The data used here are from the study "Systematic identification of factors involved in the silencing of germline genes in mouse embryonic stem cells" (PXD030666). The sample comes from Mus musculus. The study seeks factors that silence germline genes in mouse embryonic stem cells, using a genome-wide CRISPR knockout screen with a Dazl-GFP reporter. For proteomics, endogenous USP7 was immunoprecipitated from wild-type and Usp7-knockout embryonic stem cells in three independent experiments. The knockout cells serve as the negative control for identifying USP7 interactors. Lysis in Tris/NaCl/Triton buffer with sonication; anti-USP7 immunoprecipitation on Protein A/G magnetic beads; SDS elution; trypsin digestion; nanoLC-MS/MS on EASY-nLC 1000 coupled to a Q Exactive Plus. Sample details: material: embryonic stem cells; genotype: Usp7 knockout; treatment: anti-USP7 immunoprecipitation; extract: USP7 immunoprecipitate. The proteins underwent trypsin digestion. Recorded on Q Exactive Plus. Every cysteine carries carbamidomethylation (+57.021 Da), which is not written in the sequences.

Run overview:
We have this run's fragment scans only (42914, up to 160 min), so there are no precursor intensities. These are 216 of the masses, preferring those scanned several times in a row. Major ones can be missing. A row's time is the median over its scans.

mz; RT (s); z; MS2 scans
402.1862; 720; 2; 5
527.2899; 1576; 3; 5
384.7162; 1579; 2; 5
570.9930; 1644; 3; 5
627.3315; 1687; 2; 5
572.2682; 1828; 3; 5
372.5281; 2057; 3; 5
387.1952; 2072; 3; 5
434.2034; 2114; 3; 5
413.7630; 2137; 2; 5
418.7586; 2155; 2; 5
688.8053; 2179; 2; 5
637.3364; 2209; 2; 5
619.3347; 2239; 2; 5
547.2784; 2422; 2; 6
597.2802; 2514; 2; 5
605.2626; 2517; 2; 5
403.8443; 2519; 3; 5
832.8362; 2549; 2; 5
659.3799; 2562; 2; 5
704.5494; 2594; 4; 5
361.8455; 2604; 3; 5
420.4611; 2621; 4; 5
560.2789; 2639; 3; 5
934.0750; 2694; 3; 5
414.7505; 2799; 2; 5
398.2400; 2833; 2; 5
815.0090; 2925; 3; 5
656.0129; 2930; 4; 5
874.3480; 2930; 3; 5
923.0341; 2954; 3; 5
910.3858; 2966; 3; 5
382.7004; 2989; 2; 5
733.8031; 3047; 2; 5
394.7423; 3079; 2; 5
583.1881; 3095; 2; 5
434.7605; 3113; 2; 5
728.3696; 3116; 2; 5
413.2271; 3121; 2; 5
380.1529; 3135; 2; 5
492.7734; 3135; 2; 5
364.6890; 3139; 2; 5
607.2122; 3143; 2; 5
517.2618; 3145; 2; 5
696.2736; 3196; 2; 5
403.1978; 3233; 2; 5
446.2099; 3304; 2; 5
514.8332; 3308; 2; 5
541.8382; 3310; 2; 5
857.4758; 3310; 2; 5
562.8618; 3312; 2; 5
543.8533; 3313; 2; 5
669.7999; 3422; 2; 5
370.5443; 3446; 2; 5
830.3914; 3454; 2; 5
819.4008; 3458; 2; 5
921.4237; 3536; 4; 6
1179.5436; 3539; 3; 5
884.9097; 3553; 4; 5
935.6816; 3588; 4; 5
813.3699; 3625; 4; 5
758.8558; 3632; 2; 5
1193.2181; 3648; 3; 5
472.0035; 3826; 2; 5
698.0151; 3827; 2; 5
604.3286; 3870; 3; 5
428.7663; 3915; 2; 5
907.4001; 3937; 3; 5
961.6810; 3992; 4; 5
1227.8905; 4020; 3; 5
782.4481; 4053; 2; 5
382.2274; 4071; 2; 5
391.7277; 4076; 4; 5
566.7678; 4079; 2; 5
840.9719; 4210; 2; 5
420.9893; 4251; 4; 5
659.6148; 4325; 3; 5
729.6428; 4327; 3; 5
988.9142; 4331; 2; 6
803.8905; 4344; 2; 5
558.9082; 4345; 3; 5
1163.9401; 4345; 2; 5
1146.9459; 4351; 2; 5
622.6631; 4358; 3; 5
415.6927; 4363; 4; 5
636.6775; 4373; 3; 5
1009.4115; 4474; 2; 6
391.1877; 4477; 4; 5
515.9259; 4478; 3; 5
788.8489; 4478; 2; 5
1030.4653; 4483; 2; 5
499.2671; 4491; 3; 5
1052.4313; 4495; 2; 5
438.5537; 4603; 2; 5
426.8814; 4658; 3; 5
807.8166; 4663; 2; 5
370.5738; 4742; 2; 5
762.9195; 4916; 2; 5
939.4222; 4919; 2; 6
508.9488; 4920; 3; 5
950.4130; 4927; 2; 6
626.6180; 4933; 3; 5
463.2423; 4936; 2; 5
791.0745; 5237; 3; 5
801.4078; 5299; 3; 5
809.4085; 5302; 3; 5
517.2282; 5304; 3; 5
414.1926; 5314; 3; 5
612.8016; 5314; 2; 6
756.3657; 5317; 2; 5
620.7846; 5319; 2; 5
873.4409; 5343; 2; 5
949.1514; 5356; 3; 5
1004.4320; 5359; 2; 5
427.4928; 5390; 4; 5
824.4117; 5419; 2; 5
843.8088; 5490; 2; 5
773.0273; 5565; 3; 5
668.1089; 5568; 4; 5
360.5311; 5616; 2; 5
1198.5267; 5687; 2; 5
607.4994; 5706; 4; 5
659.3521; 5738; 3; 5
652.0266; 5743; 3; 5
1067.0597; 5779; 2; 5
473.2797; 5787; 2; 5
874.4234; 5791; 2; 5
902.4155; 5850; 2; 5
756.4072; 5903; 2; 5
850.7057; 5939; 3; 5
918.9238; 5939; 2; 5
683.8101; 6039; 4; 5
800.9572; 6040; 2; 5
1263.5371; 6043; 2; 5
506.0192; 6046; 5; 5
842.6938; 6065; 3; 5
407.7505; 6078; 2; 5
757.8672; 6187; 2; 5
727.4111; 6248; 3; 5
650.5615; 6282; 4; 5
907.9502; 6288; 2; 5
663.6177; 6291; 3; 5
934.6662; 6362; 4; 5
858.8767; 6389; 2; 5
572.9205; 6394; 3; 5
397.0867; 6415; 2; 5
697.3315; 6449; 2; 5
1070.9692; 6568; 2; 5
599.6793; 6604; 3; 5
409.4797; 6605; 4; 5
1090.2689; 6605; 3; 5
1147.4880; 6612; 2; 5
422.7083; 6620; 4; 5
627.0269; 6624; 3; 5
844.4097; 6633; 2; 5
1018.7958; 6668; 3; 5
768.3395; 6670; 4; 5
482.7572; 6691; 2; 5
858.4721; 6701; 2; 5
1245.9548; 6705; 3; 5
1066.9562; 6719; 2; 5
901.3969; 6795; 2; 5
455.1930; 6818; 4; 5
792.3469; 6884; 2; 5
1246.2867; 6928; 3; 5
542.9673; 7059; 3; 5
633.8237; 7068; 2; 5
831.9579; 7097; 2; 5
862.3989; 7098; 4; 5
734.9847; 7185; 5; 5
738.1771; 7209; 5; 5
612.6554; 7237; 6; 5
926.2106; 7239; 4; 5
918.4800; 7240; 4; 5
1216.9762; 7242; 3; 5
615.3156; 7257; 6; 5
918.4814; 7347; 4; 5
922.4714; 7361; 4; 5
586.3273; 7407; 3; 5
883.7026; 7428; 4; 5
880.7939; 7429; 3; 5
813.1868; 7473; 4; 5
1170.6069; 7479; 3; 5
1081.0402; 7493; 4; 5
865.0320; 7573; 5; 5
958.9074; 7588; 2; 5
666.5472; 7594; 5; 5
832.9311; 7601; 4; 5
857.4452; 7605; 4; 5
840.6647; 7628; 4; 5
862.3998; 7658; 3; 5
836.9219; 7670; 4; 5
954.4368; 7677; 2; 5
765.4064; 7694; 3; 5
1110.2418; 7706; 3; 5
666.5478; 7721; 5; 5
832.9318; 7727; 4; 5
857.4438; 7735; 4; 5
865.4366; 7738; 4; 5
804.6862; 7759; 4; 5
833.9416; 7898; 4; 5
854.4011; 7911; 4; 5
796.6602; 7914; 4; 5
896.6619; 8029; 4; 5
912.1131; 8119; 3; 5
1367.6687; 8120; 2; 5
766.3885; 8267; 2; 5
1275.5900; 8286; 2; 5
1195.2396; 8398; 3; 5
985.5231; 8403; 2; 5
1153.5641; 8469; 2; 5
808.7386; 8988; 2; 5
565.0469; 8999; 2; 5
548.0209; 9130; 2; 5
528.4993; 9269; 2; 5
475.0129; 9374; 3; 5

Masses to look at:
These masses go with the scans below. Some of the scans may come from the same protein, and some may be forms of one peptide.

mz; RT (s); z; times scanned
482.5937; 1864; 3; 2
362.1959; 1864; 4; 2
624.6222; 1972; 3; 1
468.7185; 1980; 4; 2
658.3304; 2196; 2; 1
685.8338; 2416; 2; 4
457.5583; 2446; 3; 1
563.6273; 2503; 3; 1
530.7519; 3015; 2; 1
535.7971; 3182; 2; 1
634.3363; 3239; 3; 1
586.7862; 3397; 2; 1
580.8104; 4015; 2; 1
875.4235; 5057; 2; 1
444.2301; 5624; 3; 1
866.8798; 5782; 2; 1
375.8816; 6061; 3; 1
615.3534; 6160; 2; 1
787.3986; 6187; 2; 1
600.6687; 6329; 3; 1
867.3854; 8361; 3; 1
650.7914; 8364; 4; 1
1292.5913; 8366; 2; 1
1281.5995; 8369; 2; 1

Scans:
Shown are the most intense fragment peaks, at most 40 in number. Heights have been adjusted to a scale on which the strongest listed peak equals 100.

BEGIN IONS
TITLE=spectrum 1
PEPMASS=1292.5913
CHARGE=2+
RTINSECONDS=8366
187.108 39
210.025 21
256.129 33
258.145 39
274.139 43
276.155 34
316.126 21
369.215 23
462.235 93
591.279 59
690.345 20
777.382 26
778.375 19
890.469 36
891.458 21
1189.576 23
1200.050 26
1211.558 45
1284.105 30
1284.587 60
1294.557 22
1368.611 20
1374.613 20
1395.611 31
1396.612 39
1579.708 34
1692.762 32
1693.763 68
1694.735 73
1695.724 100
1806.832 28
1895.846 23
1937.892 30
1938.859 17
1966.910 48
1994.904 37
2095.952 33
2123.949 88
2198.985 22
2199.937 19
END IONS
Sequence: no reliable match

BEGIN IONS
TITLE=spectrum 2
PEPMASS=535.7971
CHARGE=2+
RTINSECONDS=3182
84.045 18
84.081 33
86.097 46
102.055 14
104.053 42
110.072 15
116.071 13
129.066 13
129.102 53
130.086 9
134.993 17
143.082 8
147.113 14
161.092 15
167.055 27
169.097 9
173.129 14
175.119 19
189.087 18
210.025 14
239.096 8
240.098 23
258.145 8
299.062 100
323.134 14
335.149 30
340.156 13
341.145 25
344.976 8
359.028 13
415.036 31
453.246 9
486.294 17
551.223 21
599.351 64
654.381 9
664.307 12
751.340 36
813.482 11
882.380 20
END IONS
Sequence: EQTLPQNIK
Posterior probability: 0.80
Source protein: Breast cancer type 2 susceptibility protein homolog (Brca2, P97929), if the peptide is right
Annotated peaks:
  599.351 y5+
  129.102 y1-H2O+
  86.097 Imm-L/I
  84.081 Imm-K-NH3
  341.145 b3-H2O+
  240.098 b2-H2O+
  84.045 Imm-E-H2O
  147.113 y1+
  102.055 a1+
  813.482 y7+
  130.086 y1-NH3+
  453.246 int. LPQN

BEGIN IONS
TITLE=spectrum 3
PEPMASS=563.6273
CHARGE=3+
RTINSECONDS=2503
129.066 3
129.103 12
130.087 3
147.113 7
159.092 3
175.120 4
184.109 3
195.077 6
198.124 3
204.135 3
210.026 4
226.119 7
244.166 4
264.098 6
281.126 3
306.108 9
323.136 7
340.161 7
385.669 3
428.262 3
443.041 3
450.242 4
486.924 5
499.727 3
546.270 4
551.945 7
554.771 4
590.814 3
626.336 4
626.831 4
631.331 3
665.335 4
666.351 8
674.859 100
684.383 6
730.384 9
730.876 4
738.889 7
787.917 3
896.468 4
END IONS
Sequence: NPQPAQRPDQQVGPR selected as M+1
Posterior probability: 0.99
Source protein: Breast cancer type 2 susceptibility protein homolog (Brca2, P97929)
Annotated peaks:
  674.859 y12++
  730.384 y13-NH3++
  666.351 y12-NH3++
  738.889 y13++
  340.161 b3+
  323.136 b3-NH3+
  226.119 int. PQ
  195.077 b2-NH3+
  684.383 y6+
  626.336 y11++
  665.335 int. PAQRPD
  450.242 y12+++
  896.468 y8+
  175.120 y1+
  198.124 int. PQ-CO
  590.814 y10++
  184.109 a2+
  428.262 y4+

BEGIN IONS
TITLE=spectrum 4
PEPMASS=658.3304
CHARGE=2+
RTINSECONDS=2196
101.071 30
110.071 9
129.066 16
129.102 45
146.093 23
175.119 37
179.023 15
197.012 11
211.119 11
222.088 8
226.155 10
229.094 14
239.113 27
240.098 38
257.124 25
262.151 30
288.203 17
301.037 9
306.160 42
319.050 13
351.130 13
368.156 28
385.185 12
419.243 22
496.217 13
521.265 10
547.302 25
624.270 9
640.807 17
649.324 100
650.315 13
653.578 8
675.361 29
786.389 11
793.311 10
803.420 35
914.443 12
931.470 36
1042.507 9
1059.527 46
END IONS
Sequence: QQQQQQQMLR
Posterior probability: 0.99
Source protein: Mediator of RNA polymerase II transcription subunit 12 (Med12, A2AGH6)
Annotated peaks:
  649.324 p-H2O++
  1059.527 y8+
  240.098 b2-NH3+
  175.119 y1+
  931.470 y7+
  803.420 y6+
  101.071 a1+
  675.361 y5+
  368.156 b3-NH3+
  239.113 b2-H2O+
  547.302 y4+
  257.124 b2+
  419.243 y3+
  288.203 y2+
  496.217 b4-NH3+
  914.443 y7-NH3+
  385.185 b3+
  786.389 y6-NH3+
  1042.507 y8-NH3+
  624.270 b5-NH3+

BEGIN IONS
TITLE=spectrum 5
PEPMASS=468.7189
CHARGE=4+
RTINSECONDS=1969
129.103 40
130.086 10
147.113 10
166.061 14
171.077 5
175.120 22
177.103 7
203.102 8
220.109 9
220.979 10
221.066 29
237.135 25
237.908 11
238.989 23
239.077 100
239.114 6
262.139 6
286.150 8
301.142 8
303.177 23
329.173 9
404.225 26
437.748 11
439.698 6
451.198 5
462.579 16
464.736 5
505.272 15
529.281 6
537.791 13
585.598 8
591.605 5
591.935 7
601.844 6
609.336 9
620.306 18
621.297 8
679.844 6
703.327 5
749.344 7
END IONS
Sequence: VHTEFKDHEEDTTQR
Posterior probability: 0.99
Source protein: Breast cancer type 2 susceptibility protein homolog (Brca2, P97929)
Annotated peaks:
  404.225 y3+
  237.135 b2+
  303.177 y2+
  175.120 y1+
  620.306 y5+
  505.272 y4+
  286.150 y2-NH3+
  591.935 y14+++ isotope
  749.344 y6+
  439.698 y7++
  591.605 y14+++
  703.327 y11++

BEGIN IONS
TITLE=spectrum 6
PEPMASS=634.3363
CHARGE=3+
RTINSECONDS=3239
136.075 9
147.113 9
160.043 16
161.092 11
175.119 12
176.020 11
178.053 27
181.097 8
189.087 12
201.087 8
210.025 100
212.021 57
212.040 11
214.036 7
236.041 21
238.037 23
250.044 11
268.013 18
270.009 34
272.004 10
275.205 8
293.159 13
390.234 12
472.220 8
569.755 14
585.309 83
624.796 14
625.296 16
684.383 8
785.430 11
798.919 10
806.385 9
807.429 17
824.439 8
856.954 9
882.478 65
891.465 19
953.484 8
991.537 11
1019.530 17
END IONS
Sequence: TSVYR(+28.03)QQQPTVPQGQR
Posterior probability: 0.85
Source protein: Mediator of RNA polymerase II transcription subunit 12 (Med12, A2AGH6)
Annotated peaks:
  585.309 y5+
  882.478 y8+
  891.465 b7+
  1019.530 b8+
  807.429 y13++
  293.159 y5++
  189.087 b2+
  175.119 y1+
  161.092 a2+
  991.537 a8+
  785.430 y7+
  798.919 y13-NH3++
  856.954 y14++
  136.075 Imm-Y
  684.383 y6+

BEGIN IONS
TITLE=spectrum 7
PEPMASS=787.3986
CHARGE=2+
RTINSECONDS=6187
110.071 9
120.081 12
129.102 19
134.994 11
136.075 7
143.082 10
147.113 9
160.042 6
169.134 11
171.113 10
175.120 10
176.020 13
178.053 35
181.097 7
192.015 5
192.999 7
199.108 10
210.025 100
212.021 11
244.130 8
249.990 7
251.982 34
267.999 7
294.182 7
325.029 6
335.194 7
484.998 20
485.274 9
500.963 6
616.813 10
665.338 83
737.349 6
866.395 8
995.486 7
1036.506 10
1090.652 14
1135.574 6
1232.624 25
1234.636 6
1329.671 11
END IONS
Sequence: AATPPVGLETWDTSK selected as M+1
Posterior probability: 0.99
Source protein: Breast cancer type 2 susceptibility protein homolog (Brca2, P97929)
Annotated peaks:
  665.338 y12++
  1232.624 y11+
  129.102 y1-H2O+
  1329.671 y12+
  616.813 y11++
  143.082 b2+
  1036.506 y9+
  147.113 y1+
  866.395 y7+
  244.130 b3+
  335.194 y3+
  294.182 int. PPV
  1135.574 y10+
  737.349 y6+

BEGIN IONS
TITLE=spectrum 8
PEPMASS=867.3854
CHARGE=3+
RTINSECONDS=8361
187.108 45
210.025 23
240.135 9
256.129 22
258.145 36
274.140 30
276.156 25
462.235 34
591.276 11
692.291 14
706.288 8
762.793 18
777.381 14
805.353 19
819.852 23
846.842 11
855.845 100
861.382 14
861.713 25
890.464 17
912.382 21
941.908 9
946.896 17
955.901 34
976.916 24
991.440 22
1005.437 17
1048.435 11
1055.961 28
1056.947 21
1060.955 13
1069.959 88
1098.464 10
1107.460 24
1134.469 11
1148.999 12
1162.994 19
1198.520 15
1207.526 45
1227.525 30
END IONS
Sequence: SVSLTCMINGFYPSDISVEWEK, carrying a potassium ion in place of a proton (+37.956 Da) at an undetermined site
Posterior probability: 0.90
Annotated peaks:
  187.108 b2+
  1207.526 y20++
  258.145 y2-H2O+
  462.235 y3+
  1227.525 y10+
  274.140 b3+
  276.156 y2+
  861.713 p-NH3+++
  976.916 y16++
  1107.460 y18++
  256.129 b3-H2O+
  1056.947 y17++
  805.353 y20+++
  890.464 y7+
  1198.520 y20-H2O++
  777.381 y6+
  861.382 p-H2O+++
  591.276 y4+
  1048.435 y17-NH3++
  1098.464 y18-H2O++

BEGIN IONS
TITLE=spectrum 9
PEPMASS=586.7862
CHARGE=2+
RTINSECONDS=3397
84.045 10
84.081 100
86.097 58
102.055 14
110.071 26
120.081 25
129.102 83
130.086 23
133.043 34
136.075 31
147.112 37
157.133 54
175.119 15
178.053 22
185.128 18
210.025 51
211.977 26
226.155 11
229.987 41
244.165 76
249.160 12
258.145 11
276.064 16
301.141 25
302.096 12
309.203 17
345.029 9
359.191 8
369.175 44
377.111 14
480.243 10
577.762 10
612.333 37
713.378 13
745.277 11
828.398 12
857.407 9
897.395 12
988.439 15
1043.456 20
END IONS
Sequence: ALCDTPGVDPK
Posterior probability: 0.99
Source protein: Breast cancer type 2 susceptibility protein homolog (Brca2, P97929)
Annotated peaks:
  84.081 Imm-K-NH3
  129.102 y1-H2O+
  244.165 y2+
  86.097 Imm-L/I
  157.133 a2+
  369.175 int. PGVD
  612.333 y6+
  147.112 y1+
  133.043 Imm-C(cam)
  130.086 y1-NH3+
  185.128 b2+
  988.439 y9+
  377.111 int. CDT
  713.378 y7+
  828.398 y8+
  258.145 y5++
  226.155 y2-H2O+
  359.191 y3+

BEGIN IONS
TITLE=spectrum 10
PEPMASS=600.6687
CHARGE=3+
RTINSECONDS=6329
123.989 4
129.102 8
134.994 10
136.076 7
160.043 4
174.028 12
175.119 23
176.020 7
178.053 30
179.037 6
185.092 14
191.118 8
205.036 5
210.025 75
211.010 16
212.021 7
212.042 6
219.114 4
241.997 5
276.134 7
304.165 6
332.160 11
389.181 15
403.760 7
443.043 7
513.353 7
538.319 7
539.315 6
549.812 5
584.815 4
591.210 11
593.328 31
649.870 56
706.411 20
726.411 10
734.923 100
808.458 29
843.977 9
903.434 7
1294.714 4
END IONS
Sequence: (+42.01)-AAFGILSYEHRPLKR
Posterior probability: 0.99
Source protein: Mediator of RNA polymerase II transcription subunit 12 (Med12, A2AGH6)
Annotated peaks:
  734.923 y12++
  649.870 y10++
  593.328 y9++
  808.458 y13++
  175.119 y1+
  706.411 y11++
  389.181 b4+
  185.092 b2+
  332.160 b3+
  726.411 y12-NH3++
  843.977 y14++
  191.118 int. AF-CO
  136.076 Imm-Y
  403.760 y6++
  276.134 int. AFG
  513.353 y4+
  304.165 a3+
  549.812 y8++
  219.114 int. AF
  584.815 y9-NH3++

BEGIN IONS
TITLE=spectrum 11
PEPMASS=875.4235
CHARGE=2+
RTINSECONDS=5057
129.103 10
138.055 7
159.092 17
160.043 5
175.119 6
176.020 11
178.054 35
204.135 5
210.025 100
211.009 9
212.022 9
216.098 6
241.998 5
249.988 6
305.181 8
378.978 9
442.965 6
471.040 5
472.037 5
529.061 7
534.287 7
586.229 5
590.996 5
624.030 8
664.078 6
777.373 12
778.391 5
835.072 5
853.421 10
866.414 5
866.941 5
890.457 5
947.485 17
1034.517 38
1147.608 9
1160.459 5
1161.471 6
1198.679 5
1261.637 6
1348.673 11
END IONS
Sequence: WSQSNLSGLNETQTGK
Posterior probability: 0.99
Source protein: Breast cancer type 2 susceptibility protein homolog (Brca2, P97929)
Annotated peaks:
  1034.517 y10+
  947.485 y9+
  159.092 Imm-W
  777.373 y7+
  1348.673 y13+
  129.103 y1-H2O+
  1147.608 y11+
  305.181 y3+
  534.287 y5+
  1261.637 y12+
  866.414 p-H2O++
  204.135 y2+
  890.457 y8+
  586.229 b5-NH3+

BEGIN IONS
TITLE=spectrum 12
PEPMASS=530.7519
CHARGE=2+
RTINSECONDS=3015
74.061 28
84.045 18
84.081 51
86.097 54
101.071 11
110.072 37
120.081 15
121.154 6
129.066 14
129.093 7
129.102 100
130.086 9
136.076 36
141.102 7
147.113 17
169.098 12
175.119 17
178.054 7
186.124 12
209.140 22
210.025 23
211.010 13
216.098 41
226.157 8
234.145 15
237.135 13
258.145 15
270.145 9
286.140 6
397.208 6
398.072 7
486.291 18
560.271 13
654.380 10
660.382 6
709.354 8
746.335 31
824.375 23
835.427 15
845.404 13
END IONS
Sequence: TNVGEYYSK
Posterior probability: 0.99
Source protein: Breast cancer type 2 susceptibility protein homolog (Brca2, P97929)
Annotated peaks:
  129.102 y1-H2O+
  84.081 Imm-K-NH3
  216.098 b2+
  136.076 Imm-Y
  746.335 y6+
  74.061 a1+
  84.045 Imm-E-H2O
  147.113 y1+
  234.145 y2+
  560.271 y4+
  845.404 y7+
  130.086 y1-NH3+
  286.140 int. VGE
  397.208 y3+

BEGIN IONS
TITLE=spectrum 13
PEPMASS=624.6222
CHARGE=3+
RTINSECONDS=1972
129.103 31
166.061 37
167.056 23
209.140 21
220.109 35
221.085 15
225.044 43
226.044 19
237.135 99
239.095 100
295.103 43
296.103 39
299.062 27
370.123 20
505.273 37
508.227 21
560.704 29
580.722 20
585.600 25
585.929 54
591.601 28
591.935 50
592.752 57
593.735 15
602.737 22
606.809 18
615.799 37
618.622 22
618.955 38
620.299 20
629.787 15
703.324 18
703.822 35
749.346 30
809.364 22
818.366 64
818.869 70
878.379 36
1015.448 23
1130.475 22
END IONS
The same neutral mass as scan 5, at another charge and at about the same time. The peaks in common include that scan's b2+, y4+, y5+, y6+, y11++ and y14+++.
Sequence: VHTEFKDHEEDTTQR
Posterior probability: 0.99
Source protein: Breast cancer type 2 susceptibility protein homolog (Brca2, P97929)
Annotated peaks:
  237.135 b2+
  818.869 y13++ isotope
  818.366 y13++
  591.935 y14+++ isotope
  618.955 p-NH3+++
  505.273 y4+
  878.379 y7+
  749.346 y6+
  591.601 y14+++
  1015.448 y8+
  1130.475 y9+
  809.364 y13-H2O++
  618.622 p-H2O+++
  209.140 a2+
  508.227 y8++
  620.299 y5+
  703.324 y11++
  629.787 y10++

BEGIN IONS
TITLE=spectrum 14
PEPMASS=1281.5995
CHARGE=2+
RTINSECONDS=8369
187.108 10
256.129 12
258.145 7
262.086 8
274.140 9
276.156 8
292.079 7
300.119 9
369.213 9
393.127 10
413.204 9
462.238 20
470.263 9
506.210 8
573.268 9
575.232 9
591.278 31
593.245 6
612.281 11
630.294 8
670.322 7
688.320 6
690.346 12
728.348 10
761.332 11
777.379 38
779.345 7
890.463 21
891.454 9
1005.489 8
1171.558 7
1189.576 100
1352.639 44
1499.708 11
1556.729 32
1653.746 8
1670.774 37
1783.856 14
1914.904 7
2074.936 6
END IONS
Against scan 8, this peptide measures about 37.95 Da lighter. Recurring here: scan 8's b2+, b3+, y2+, y3+, y4+, y6+ and y7+. Shifted by that mass: scan 8's y10+ to 1189.576.
Sequence: SVSLTCMINGFYPSDISVEWEK
Posterior probability: 0.99
Annotated peaks:
  1189.576 y10+
  1352.639 y11+
  777.379 y6+
  1670.774 y14+
  1556.729 y13+
  591.278 y4+
  890.463 y7+
  462.238 y3+
  1783.856 y15+
  256.129 b3-H2O+
  690.346 y5+
  761.332 b7-H2O+
  1499.708 y12+
  187.108 b2+
  393.127 int. TCM
  274.140 b3+
  573.268 y4-H2O+
  369.213 b4-H2O+
  300.119 int. PSD
  413.204 int. PSDI
  470.263 b5-H2O+
  262.086 int. TC
  630.294 b6-H2O+
  276.156 y2+
  506.210 int. LTCM
  1005.489 y8+
  1653.746 y14-NH3+
  292.079 int. CM
  1171.558 y10-H2O+
  258.145 y2-H2O+
  779.345 b7+
  1914.904 y16+
  2074.936 y17+

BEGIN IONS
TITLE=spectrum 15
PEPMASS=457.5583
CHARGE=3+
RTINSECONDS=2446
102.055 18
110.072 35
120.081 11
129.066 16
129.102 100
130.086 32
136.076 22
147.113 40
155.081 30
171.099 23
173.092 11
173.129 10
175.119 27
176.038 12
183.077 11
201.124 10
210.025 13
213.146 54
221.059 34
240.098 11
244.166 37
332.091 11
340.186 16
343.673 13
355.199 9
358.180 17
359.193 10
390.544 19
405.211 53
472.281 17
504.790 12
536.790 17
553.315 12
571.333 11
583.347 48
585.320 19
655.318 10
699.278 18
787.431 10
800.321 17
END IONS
Sequence: TKEIVTDNCYK
Posterior probability: 0.99
Source protein: Breast cancer type 2 susceptibility protein homolog (Brca2, P97929)
Annotated peaks:
  129.102 y1-H2O+
  147.113 y1+
  130.086 y1-NH3+
  136.076 Imm-Y
  102.055 Imm-E
  699.278 y5+
  800.321 y6+
  472.281 b4+
  359.193 b3+
  787.431 b7+

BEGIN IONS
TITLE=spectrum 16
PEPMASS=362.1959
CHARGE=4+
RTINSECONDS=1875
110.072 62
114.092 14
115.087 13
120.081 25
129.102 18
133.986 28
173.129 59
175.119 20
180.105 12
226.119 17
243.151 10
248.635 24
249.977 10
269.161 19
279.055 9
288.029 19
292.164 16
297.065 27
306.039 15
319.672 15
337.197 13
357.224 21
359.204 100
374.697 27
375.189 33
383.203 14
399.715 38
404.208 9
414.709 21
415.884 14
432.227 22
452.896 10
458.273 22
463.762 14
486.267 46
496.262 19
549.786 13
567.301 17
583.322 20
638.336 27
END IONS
Sequence: SIREPPQAAHPSR
Posterior probability: 0.99
Source protein: Breast cancer type 2 susceptibility protein homolog (Brca2, P97929)
Annotated peaks:
  359.204 y3+
  110.072 Imm-H
  173.129 a2+
  486.267 b4+
  375.189 y7-NH3++
  374.697 y7-H2O++
  638.336 y6+
  248.635 y4++
  458.273 a4+
  432.227 y8++
  357.224 b3+
  175.119 y1+
  583.322 b5+
  496.262 y4+
  567.301 y5+
  226.119 int. PQ
  292.164 b5++
  319.672 y6++
  415.884 y11+++
  383.203 int. REP
  180.105 y3++

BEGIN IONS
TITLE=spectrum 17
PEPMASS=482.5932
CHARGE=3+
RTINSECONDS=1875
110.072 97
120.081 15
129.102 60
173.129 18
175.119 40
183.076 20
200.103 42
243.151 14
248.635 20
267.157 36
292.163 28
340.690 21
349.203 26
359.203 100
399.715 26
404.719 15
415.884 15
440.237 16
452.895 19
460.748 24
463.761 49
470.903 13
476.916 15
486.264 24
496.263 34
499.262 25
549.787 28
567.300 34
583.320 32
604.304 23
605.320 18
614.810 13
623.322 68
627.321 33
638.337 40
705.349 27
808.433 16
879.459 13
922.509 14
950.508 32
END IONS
The same neutral mass as scan 16, at another charge and at about the same time. Shared peaks include scan 16's b5++, y1+, y3+, y4+, y4++, y5+, y6+ and y11+++.
Sequence: SIREPPQAAHPSR
Posterior probability: 0.99
Source protein: Breast cancer type 2 susceptibility protein homolog (Brca2, P97929)
Annotated peaks:
  359.203 y3+
  110.072 Imm-H
  623.322 y11++
  200.103 int. QA
  175.119 y1+
  638.337 y6+
  496.263 y4+
  567.300 y5+
  627.321 b12-H2O++
  583.320 b5+
  950.508 b9+
  292.163 b5++
  486.264 b4+
  340.690 b6++
  248.635 y4++
  173.129 a2+
  440.237 b8++
  808.433 b7+
  415.884 y11+++
  404.719 b7++
  476.916 p-NH3+++
  922.509 a9+
  614.810 y11-NH3++

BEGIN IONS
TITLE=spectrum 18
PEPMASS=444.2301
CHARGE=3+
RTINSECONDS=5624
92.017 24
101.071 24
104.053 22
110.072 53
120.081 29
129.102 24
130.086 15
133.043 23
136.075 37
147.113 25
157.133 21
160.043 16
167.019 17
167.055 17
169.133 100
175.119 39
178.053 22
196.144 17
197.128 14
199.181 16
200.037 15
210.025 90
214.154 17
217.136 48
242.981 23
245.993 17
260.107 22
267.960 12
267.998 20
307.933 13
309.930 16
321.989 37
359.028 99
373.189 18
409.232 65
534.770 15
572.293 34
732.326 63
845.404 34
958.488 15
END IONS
Sequence: LMQLICYPHR
Posterior probability: 0.99
Source protein: Mediator of RNA polymerase II transcription subunit 12 (Med12, A2AGH6)
Annotated peaks:
  409.232 y3+
  732.326 y5+
  110.072 Imm-H
  217.136 a2+
  175.119 y1+
  136.075 Imm-Y
  845.404 y6+
  572.293 y4+
  101.071 Imm-Q
  133.043 Imm-C(cam)
  104.053 Imm-M
  373.189 b3+
  958.488 y7+

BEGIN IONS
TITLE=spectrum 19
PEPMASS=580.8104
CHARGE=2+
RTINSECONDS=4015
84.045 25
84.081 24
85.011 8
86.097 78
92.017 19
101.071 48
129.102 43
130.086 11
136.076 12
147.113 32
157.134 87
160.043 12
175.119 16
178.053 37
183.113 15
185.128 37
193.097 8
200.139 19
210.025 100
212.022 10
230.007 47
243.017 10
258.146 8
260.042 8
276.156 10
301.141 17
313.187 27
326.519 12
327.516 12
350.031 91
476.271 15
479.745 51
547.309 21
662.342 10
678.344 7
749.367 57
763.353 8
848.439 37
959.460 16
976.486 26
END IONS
Sequence: AIQVSDASLEK
Posterior probability: 0.99
Source protein: Breast cancer type 2 susceptibility protein homolog (Brca2, P97929)
Annotated peaks:
  157.134 a2+
  86.097 Imm-L/I
  749.367 y7+
  479.745 y9-H2O++
  101.071 Imm-Q
  129.102 y1-H2O+
  848.439 y8+
  185.128 b2+
  147.113 y1+
  313.187 b3+
  976.486 y9+
  84.045 Imm-E-H2O
  84.081 Imm-K-NH3
  547.309 y5+
  959.460 y9-NH3+
  476.271 y4+
  130.086 y1-NH3+
  276.156 y2+
  662.342 y6+
  258.146 y2-H2O+

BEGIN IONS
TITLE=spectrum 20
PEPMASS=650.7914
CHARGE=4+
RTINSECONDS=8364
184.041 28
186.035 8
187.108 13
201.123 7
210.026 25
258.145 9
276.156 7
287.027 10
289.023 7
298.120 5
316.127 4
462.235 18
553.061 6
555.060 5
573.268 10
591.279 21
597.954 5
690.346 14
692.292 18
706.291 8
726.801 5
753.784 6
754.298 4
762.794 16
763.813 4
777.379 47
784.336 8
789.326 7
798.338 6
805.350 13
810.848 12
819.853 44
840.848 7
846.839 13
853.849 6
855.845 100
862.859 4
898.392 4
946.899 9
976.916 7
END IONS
Sequence: SVSLTCMINGFYPSDISVEWEK + a potassium ion in place of a proton (+37.956 Da) (site open)
Posterior probability: 0.40
Annotated peaks:
  777.379 y6+
  591.279 y4+
  462.235 y3+
  690.346 y5+
  187.108 b2+
  573.268 y4-H2O+
  258.145 y2-H2O+
  276.156 y2+
  789.326 y13-NH3++

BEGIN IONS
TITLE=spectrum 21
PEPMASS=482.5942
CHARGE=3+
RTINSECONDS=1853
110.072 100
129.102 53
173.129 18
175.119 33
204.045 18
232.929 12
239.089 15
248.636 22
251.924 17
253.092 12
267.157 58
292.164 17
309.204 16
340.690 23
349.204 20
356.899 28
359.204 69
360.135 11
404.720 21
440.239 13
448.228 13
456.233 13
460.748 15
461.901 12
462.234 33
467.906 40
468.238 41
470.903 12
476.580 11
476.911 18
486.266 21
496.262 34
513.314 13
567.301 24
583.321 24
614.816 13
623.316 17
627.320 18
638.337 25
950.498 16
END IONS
The same precursor as scan 17 and at about the same time. Recurring here: scan 17's b8++, b9+, y1+, y3+, y4+, y4++, y5+ and y6+.
Sequence: SIREPPQAAHPSR
Posterior probability: 0.99
Source protein: Breast cancer type 2 susceptibility protein homolog (Brca2, P97929)
Annotated peaks:
  110.072 Imm-H
  359.204 y3+
  496.262 y4+
  175.119 y1+
  638.337 y6+
  583.321 b5+
  567.301 y5+
  340.690 b6++
  248.636 y4++
  486.266 b4+
  404.720 b7++
  476.911 p-NH3+++
  627.320 b12-H2O++
  173.129 a2+
  292.164 b5++
  950.498 b9+
  440.239 b8++
  614.816 y11-NH3++

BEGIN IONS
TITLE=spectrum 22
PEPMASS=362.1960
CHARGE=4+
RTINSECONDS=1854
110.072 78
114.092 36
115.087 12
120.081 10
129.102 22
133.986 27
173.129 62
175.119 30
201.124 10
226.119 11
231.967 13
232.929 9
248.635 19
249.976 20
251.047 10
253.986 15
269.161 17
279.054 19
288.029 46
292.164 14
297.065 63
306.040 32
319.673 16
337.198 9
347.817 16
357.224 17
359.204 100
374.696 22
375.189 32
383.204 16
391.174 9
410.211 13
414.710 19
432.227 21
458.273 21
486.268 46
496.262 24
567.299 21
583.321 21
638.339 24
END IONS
The same precursor as scan 16 and at about the same time. Shared peaks include that scan's y1+, y3+, y4+, y4++, y5+, y6+, y6++ and y8++.
Sequence: SIREPPQAAHPSR
Posterior probability: 0.99
Source protein: Breast cancer type 2 susceptibility protein homolog (Brca2, P97929)
Annotated peaks:
  359.204 y3+
  110.072 Imm-H
  173.129 a2+
  486.268 b4+
  375.189 y7-NH3++
  175.119 y1+
  496.262 y4+
  638.339 y6+
  374.696 y7-H2O++
  583.321 b5+
  567.299 y5+
  432.227 y8++
  458.273 a4+
  248.635 y4++
  357.224 b3+
  383.204 int. REP
  319.673 y6++
  292.164 b5++
  226.119 int. PQ
  201.124 b2+

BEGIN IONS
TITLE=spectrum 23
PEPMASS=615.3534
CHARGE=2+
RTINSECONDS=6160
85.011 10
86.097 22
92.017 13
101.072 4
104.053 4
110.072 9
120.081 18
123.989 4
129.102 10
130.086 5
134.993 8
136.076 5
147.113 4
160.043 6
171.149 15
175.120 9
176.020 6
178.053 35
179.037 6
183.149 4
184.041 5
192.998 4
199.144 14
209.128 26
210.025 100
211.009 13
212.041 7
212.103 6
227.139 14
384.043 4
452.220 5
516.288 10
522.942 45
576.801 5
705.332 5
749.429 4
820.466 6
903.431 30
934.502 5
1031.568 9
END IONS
Sequence: VVPNASQLFVR
Posterior probability: 0.99
Source protein: SH3KBP1-binding protein 1 (Shkbp1, Q6P7W2)
Annotated peaks:
  86.097 Imm-L/I
  120.081 Imm-F
  171.149 a2+
  199.144 b2+
  516.288 y9++
  1031.568 y9+
  175.120 y1+
  820.466 y7+
  934.502 y8+
  749.429 y6+
  101.072 Imm-Q

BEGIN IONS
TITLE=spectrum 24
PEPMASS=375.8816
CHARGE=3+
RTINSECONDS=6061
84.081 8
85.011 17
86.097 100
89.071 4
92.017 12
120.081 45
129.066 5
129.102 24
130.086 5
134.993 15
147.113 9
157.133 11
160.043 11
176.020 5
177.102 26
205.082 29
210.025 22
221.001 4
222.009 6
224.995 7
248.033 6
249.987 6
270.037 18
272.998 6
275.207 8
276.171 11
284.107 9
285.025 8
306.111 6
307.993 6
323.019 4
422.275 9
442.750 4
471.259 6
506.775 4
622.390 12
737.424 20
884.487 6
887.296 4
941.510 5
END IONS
Sequence: IAGFDSIFKK
Posterior probability: 0.99
Source protein: Mediator of RNA polymerase II transcription subunit 12 (Med12, A2AGH6)
Annotated peaks:
  86.097 Imm-L/I
  120.081 Imm-F
  129.102 y1-H2O+
  737.424 y6+
  622.390 y5+
  157.133 a2+
  276.171 int. FK
  422.275 y3+
  147.113 y1+
  275.207 y2+
  84.081 Imm-K-NH3
  471.259 y8++
  884.487 y7+
  129.066 int. AG
  130.086 y1-NH3+
  941.510 y8+
  442.750 y7++
  506.775 y9++

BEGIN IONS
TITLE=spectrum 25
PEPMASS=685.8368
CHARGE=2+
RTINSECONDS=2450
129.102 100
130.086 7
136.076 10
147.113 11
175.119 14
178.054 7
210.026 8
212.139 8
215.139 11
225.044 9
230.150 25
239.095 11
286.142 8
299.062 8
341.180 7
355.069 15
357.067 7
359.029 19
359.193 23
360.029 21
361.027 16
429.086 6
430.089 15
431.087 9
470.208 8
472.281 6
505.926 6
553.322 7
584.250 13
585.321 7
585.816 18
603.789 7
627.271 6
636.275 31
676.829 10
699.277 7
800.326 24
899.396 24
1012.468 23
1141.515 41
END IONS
The same neutral mass as scan 15, at another charge and at about the same time. Recurring here: that scan's b3+, b4+, y1+, y5+ and y6+.
Sequence: TKEIVTDNCYK
Posterior probability: 0.99
Source protein: Breast cancer type 2 susceptibility protein homolog (Brca2, P97929)
Annotated peaks:
  129.102 y1-H2O+
  1141.515 y9+
  230.150 b2+
  899.396 y7+
  800.326 y6+
  359.193 b3+
  584.250 y4+
  147.113 y1+
  136.076 Imm-Y
  676.829 p-H2O++
  470.208 y3+
  212.139 b2-H2O+
  341.180 b3-H2O+
  130.086 y1-NH3+
  699.277 y5+
  472.281 b4+

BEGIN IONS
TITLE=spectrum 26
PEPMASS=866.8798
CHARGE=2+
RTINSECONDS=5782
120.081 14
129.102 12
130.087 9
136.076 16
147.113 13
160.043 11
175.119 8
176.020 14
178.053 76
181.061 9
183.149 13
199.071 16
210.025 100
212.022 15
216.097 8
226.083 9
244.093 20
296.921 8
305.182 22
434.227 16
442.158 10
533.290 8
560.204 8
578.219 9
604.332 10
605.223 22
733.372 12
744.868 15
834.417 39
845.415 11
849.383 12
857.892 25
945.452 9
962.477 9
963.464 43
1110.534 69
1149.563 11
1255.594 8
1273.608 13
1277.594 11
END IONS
Sequence: ESENYFETEAVESAK
Posterior probability: 0.99
Source protein: Breast cancer type 2 susceptibility protein homolog (Brca2, P97929)
Annotated peaks:
  1110.534 y10+
  963.464 y9+
  834.417 y8+
  605.223 b5-H2O+
  305.182 y3+
  244.093 int. EN
  199.071 b2-H2O+
  136.076 Imm-Y
  434.227 y4+
  120.081 Imm-F
  147.113 y1+
  1273.608 y11+
  733.372 y7+
  129.102 y1-H2O+
  604.332 y6+
  442.158 b4-H2O+
  130.087 y1-NH3+
  226.083 int. EN-H2O
  945.452 y9-H2O+
  533.290 y5+
  1255.594 y11-H2O+
  216.097 int. EN-CO

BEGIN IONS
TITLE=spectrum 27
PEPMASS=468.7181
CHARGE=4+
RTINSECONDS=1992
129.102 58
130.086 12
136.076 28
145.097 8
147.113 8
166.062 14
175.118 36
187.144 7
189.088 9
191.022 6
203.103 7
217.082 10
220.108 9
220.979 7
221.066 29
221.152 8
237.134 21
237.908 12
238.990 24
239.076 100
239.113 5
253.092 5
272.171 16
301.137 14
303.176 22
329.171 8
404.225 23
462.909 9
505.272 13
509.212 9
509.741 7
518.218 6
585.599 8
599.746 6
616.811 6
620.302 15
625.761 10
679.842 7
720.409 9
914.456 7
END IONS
Same neutral mass as scan 13, in a different charge state and at about the same time. The peaks in common include scan 13's b2+, y4+ and y5+.
Sequence: VHTEFKDHEEDTTQR
Posterior probability: 0.90
Source protein: Breast cancer type 2 susceptibility protein homolog (Brca2, P97929)
Annotated peaks:
  175.118 y1+
  404.225 y3+
  303.176 y2+
  237.134 b2+
  620.302 y5+
  505.272 y4+

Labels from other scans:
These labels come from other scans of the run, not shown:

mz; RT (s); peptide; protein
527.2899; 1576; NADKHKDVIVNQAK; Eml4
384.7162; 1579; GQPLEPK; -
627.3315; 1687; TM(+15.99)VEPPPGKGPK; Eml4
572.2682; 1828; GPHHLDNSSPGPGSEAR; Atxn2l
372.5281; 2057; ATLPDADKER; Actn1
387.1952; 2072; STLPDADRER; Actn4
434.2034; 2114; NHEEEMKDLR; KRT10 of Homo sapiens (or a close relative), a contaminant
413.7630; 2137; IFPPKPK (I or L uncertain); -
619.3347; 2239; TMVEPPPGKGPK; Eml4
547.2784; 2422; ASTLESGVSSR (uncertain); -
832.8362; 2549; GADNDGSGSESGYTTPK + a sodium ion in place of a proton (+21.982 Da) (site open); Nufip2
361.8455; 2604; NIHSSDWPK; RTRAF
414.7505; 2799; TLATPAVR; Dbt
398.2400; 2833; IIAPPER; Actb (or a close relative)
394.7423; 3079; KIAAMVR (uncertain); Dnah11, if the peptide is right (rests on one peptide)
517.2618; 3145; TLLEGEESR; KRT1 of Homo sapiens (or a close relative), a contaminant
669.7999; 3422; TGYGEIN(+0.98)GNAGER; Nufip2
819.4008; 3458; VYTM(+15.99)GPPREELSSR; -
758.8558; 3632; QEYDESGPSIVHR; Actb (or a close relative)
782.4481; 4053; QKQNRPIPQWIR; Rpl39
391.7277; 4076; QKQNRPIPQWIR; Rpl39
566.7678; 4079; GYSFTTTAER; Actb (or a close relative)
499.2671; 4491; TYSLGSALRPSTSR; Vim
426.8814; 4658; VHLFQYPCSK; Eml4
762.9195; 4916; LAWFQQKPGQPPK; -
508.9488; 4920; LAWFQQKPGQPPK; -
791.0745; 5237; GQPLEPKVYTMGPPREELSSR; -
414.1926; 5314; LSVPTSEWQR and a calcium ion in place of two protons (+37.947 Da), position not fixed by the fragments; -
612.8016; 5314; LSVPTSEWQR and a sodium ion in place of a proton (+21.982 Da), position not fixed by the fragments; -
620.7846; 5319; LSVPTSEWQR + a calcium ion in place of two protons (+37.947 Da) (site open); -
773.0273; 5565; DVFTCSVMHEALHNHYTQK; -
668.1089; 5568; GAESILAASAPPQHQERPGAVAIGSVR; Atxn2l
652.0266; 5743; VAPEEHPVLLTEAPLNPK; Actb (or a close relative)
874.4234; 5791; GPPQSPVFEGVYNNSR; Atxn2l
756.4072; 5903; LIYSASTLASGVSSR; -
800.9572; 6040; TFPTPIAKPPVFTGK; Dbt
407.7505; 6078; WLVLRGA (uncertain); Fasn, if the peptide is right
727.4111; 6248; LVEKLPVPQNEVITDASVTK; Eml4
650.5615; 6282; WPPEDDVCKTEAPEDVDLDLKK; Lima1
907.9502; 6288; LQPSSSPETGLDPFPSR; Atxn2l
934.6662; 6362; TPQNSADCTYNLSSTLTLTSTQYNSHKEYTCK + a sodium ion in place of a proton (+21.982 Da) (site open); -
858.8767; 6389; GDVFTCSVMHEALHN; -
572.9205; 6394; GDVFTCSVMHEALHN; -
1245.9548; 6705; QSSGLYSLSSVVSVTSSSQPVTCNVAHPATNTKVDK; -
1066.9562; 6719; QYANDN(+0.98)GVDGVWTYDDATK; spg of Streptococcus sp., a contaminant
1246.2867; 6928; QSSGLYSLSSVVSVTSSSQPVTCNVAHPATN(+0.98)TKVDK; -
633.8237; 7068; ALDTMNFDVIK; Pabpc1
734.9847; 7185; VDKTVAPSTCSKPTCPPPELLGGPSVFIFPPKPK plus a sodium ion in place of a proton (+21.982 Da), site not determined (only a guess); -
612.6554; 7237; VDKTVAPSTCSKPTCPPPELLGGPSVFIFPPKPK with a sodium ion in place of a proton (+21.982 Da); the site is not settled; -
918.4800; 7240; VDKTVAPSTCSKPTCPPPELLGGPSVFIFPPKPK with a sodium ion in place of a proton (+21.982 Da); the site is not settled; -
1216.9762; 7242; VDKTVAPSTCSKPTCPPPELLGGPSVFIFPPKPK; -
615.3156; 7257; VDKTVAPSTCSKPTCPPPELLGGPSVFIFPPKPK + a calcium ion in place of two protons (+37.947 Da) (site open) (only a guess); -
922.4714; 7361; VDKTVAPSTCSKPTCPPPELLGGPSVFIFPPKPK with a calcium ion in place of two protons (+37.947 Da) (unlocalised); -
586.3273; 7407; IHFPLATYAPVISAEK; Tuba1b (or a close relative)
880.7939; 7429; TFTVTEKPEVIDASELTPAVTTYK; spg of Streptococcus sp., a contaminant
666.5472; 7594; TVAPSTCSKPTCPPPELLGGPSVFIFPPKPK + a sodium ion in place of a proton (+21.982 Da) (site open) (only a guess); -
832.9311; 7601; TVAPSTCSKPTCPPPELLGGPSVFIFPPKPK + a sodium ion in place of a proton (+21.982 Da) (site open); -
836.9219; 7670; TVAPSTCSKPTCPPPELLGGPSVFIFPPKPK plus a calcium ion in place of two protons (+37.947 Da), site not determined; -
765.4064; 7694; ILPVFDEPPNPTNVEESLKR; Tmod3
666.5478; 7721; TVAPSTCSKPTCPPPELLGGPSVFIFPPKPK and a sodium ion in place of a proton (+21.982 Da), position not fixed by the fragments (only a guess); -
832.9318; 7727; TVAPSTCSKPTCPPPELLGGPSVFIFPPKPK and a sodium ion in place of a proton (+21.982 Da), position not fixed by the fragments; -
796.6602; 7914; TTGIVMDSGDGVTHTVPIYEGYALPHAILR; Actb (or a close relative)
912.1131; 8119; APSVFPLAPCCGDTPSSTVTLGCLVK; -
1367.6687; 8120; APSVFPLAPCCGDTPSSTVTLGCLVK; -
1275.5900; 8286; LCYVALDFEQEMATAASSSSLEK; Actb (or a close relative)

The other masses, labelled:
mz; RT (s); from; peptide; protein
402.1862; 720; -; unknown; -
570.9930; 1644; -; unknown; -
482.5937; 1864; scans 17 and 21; SIREPPQAAHPSR; Brca2
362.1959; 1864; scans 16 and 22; SIREPPQAAHPSR; Brca2
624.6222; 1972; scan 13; VHTEFKDHEEDTTQR; Brca2
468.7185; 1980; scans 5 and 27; VHTEFKDHEEDTTQR; Brca2
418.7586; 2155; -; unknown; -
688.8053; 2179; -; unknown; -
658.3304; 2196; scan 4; QQQQQQQMLR; Med12
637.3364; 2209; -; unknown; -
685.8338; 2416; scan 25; TKEIVTDNCYK; Brca2
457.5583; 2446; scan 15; TKEIVTDNCYK; Brca2
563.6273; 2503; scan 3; NPQPAQRPDQQVGPR selected as M+1; Brca2
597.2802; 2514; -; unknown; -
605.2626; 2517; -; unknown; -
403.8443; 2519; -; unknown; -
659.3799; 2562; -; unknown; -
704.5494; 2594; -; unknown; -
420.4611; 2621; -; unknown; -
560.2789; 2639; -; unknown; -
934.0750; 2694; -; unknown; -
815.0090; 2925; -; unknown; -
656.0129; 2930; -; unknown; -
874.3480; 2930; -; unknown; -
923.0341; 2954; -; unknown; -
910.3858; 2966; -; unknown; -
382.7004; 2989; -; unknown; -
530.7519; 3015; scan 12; TNVGEYYSK; Brca2
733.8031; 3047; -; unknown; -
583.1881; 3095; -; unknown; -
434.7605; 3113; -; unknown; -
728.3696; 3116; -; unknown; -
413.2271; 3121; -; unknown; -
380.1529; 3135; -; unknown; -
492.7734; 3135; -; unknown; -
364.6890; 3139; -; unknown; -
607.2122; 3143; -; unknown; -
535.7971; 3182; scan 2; EQTLPQNIK (uncertain); Brca2, if the peptide is right
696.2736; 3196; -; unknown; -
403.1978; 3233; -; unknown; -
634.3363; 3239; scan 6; TSVYR(+28.03)QQQPTVPQGQR; Med12
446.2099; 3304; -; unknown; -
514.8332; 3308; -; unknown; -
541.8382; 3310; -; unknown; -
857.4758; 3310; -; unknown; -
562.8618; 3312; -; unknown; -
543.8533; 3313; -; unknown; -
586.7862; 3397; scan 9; ALCDTPGVDPK; Brca2
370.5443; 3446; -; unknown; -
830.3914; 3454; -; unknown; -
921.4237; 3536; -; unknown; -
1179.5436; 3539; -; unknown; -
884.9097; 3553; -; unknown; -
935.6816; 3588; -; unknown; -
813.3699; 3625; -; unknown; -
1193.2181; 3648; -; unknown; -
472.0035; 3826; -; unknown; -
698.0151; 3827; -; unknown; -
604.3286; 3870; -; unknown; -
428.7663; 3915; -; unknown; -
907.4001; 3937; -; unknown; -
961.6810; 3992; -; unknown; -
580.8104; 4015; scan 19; AIQVSDASLEK; Brca2
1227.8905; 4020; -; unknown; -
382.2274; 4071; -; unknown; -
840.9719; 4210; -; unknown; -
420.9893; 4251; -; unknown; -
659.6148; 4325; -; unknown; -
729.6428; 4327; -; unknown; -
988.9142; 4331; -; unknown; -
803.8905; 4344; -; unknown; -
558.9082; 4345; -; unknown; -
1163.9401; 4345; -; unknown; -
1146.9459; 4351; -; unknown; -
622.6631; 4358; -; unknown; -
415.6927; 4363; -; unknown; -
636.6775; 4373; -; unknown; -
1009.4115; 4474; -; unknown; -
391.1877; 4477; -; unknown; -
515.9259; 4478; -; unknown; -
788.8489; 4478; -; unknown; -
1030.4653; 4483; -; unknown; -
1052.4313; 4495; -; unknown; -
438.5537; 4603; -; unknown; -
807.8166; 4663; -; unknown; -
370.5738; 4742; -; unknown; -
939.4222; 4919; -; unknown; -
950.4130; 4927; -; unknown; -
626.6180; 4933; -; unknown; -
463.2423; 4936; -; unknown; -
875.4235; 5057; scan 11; WSQSNLSGLNETQTGK; Brca2
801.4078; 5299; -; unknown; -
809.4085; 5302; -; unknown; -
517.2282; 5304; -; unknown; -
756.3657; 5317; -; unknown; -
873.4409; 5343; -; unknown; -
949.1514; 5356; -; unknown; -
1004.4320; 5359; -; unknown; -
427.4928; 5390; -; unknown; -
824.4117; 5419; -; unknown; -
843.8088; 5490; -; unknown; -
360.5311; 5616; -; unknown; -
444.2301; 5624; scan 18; LMQLICYPHR; Med12
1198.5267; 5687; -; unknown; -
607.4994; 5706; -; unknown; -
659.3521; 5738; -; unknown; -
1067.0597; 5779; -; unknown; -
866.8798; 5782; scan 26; ESENYFETEAVESAK; Brca2
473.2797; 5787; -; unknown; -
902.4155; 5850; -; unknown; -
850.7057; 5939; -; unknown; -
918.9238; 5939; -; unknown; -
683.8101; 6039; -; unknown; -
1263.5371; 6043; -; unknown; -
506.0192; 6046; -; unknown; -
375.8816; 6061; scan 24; IAGFDSIFKK; Med12
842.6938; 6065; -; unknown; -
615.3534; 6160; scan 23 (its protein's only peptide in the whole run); VVPNASQLFVR; Shkbp1 (rests on one peptide)
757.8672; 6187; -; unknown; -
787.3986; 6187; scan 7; AATPPVGLETWDTSK selected as M+1; Brca2
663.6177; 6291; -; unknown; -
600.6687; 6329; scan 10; (+42.01)-AAFGILSYEHRPLKR; Med12
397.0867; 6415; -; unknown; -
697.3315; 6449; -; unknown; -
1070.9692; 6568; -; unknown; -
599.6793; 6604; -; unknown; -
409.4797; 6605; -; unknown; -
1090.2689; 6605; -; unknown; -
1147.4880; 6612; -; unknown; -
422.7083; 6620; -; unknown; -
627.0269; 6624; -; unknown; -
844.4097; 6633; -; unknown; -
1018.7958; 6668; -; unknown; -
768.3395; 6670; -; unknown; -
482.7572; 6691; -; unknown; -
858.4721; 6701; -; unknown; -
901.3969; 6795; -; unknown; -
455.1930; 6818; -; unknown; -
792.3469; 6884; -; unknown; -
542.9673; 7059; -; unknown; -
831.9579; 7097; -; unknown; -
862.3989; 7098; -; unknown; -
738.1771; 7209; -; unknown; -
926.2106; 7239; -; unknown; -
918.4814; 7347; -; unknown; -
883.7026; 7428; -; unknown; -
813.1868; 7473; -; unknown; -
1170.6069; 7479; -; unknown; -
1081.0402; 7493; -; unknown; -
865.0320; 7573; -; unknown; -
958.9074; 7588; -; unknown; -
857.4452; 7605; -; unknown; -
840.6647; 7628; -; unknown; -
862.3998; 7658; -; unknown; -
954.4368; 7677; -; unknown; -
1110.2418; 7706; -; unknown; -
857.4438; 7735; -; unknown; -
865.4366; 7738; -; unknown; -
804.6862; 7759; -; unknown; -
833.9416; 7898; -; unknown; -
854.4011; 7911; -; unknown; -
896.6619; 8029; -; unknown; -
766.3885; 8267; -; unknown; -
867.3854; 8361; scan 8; SVSLTCMINGFYPSDISVEWEK and a potassium ion in place of a proton (+37.956 Da), position not fixed by the fragments; -
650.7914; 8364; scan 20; SVSLTCMINGFYPSDISVEWEK and a potassium ion in place of a proton (+37.956 Da), position not fixed by the fragments (only a guess); -
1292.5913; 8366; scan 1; unknown; -
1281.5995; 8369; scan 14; SVSLTCMINGFYPSDISVEWEK; -
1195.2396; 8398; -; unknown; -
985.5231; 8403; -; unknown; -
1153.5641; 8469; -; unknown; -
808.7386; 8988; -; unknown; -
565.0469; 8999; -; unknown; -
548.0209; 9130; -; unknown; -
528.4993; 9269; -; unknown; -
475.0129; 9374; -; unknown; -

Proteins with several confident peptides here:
- Scans 3, 5, 7, 9, 11, 12, 13, 15, 16, 17, 19, 21, 22, 25, 26 and 27: 10 peptides of Breast cancer type 2 susceptibility protein homolog (Brca2, P97929). These scans cover residues 387-402, 1824-1834, 1899-1926, 1938-1948, 2160-2183, 2524-2534, 2790-2804 and 3294-3308 of its 3329 residues. Scan 2 may belong here too.
- Scans 4, 6, 10, 18 and 24: 5 peptides of Mediator of RNA polymerase II transcription subunit 12 (Med12, A2AGH6). These scans cover residues 2-16, 1321-1330, 1666-1675, 1897-1912 and 2093-2102 of its 2190 residues.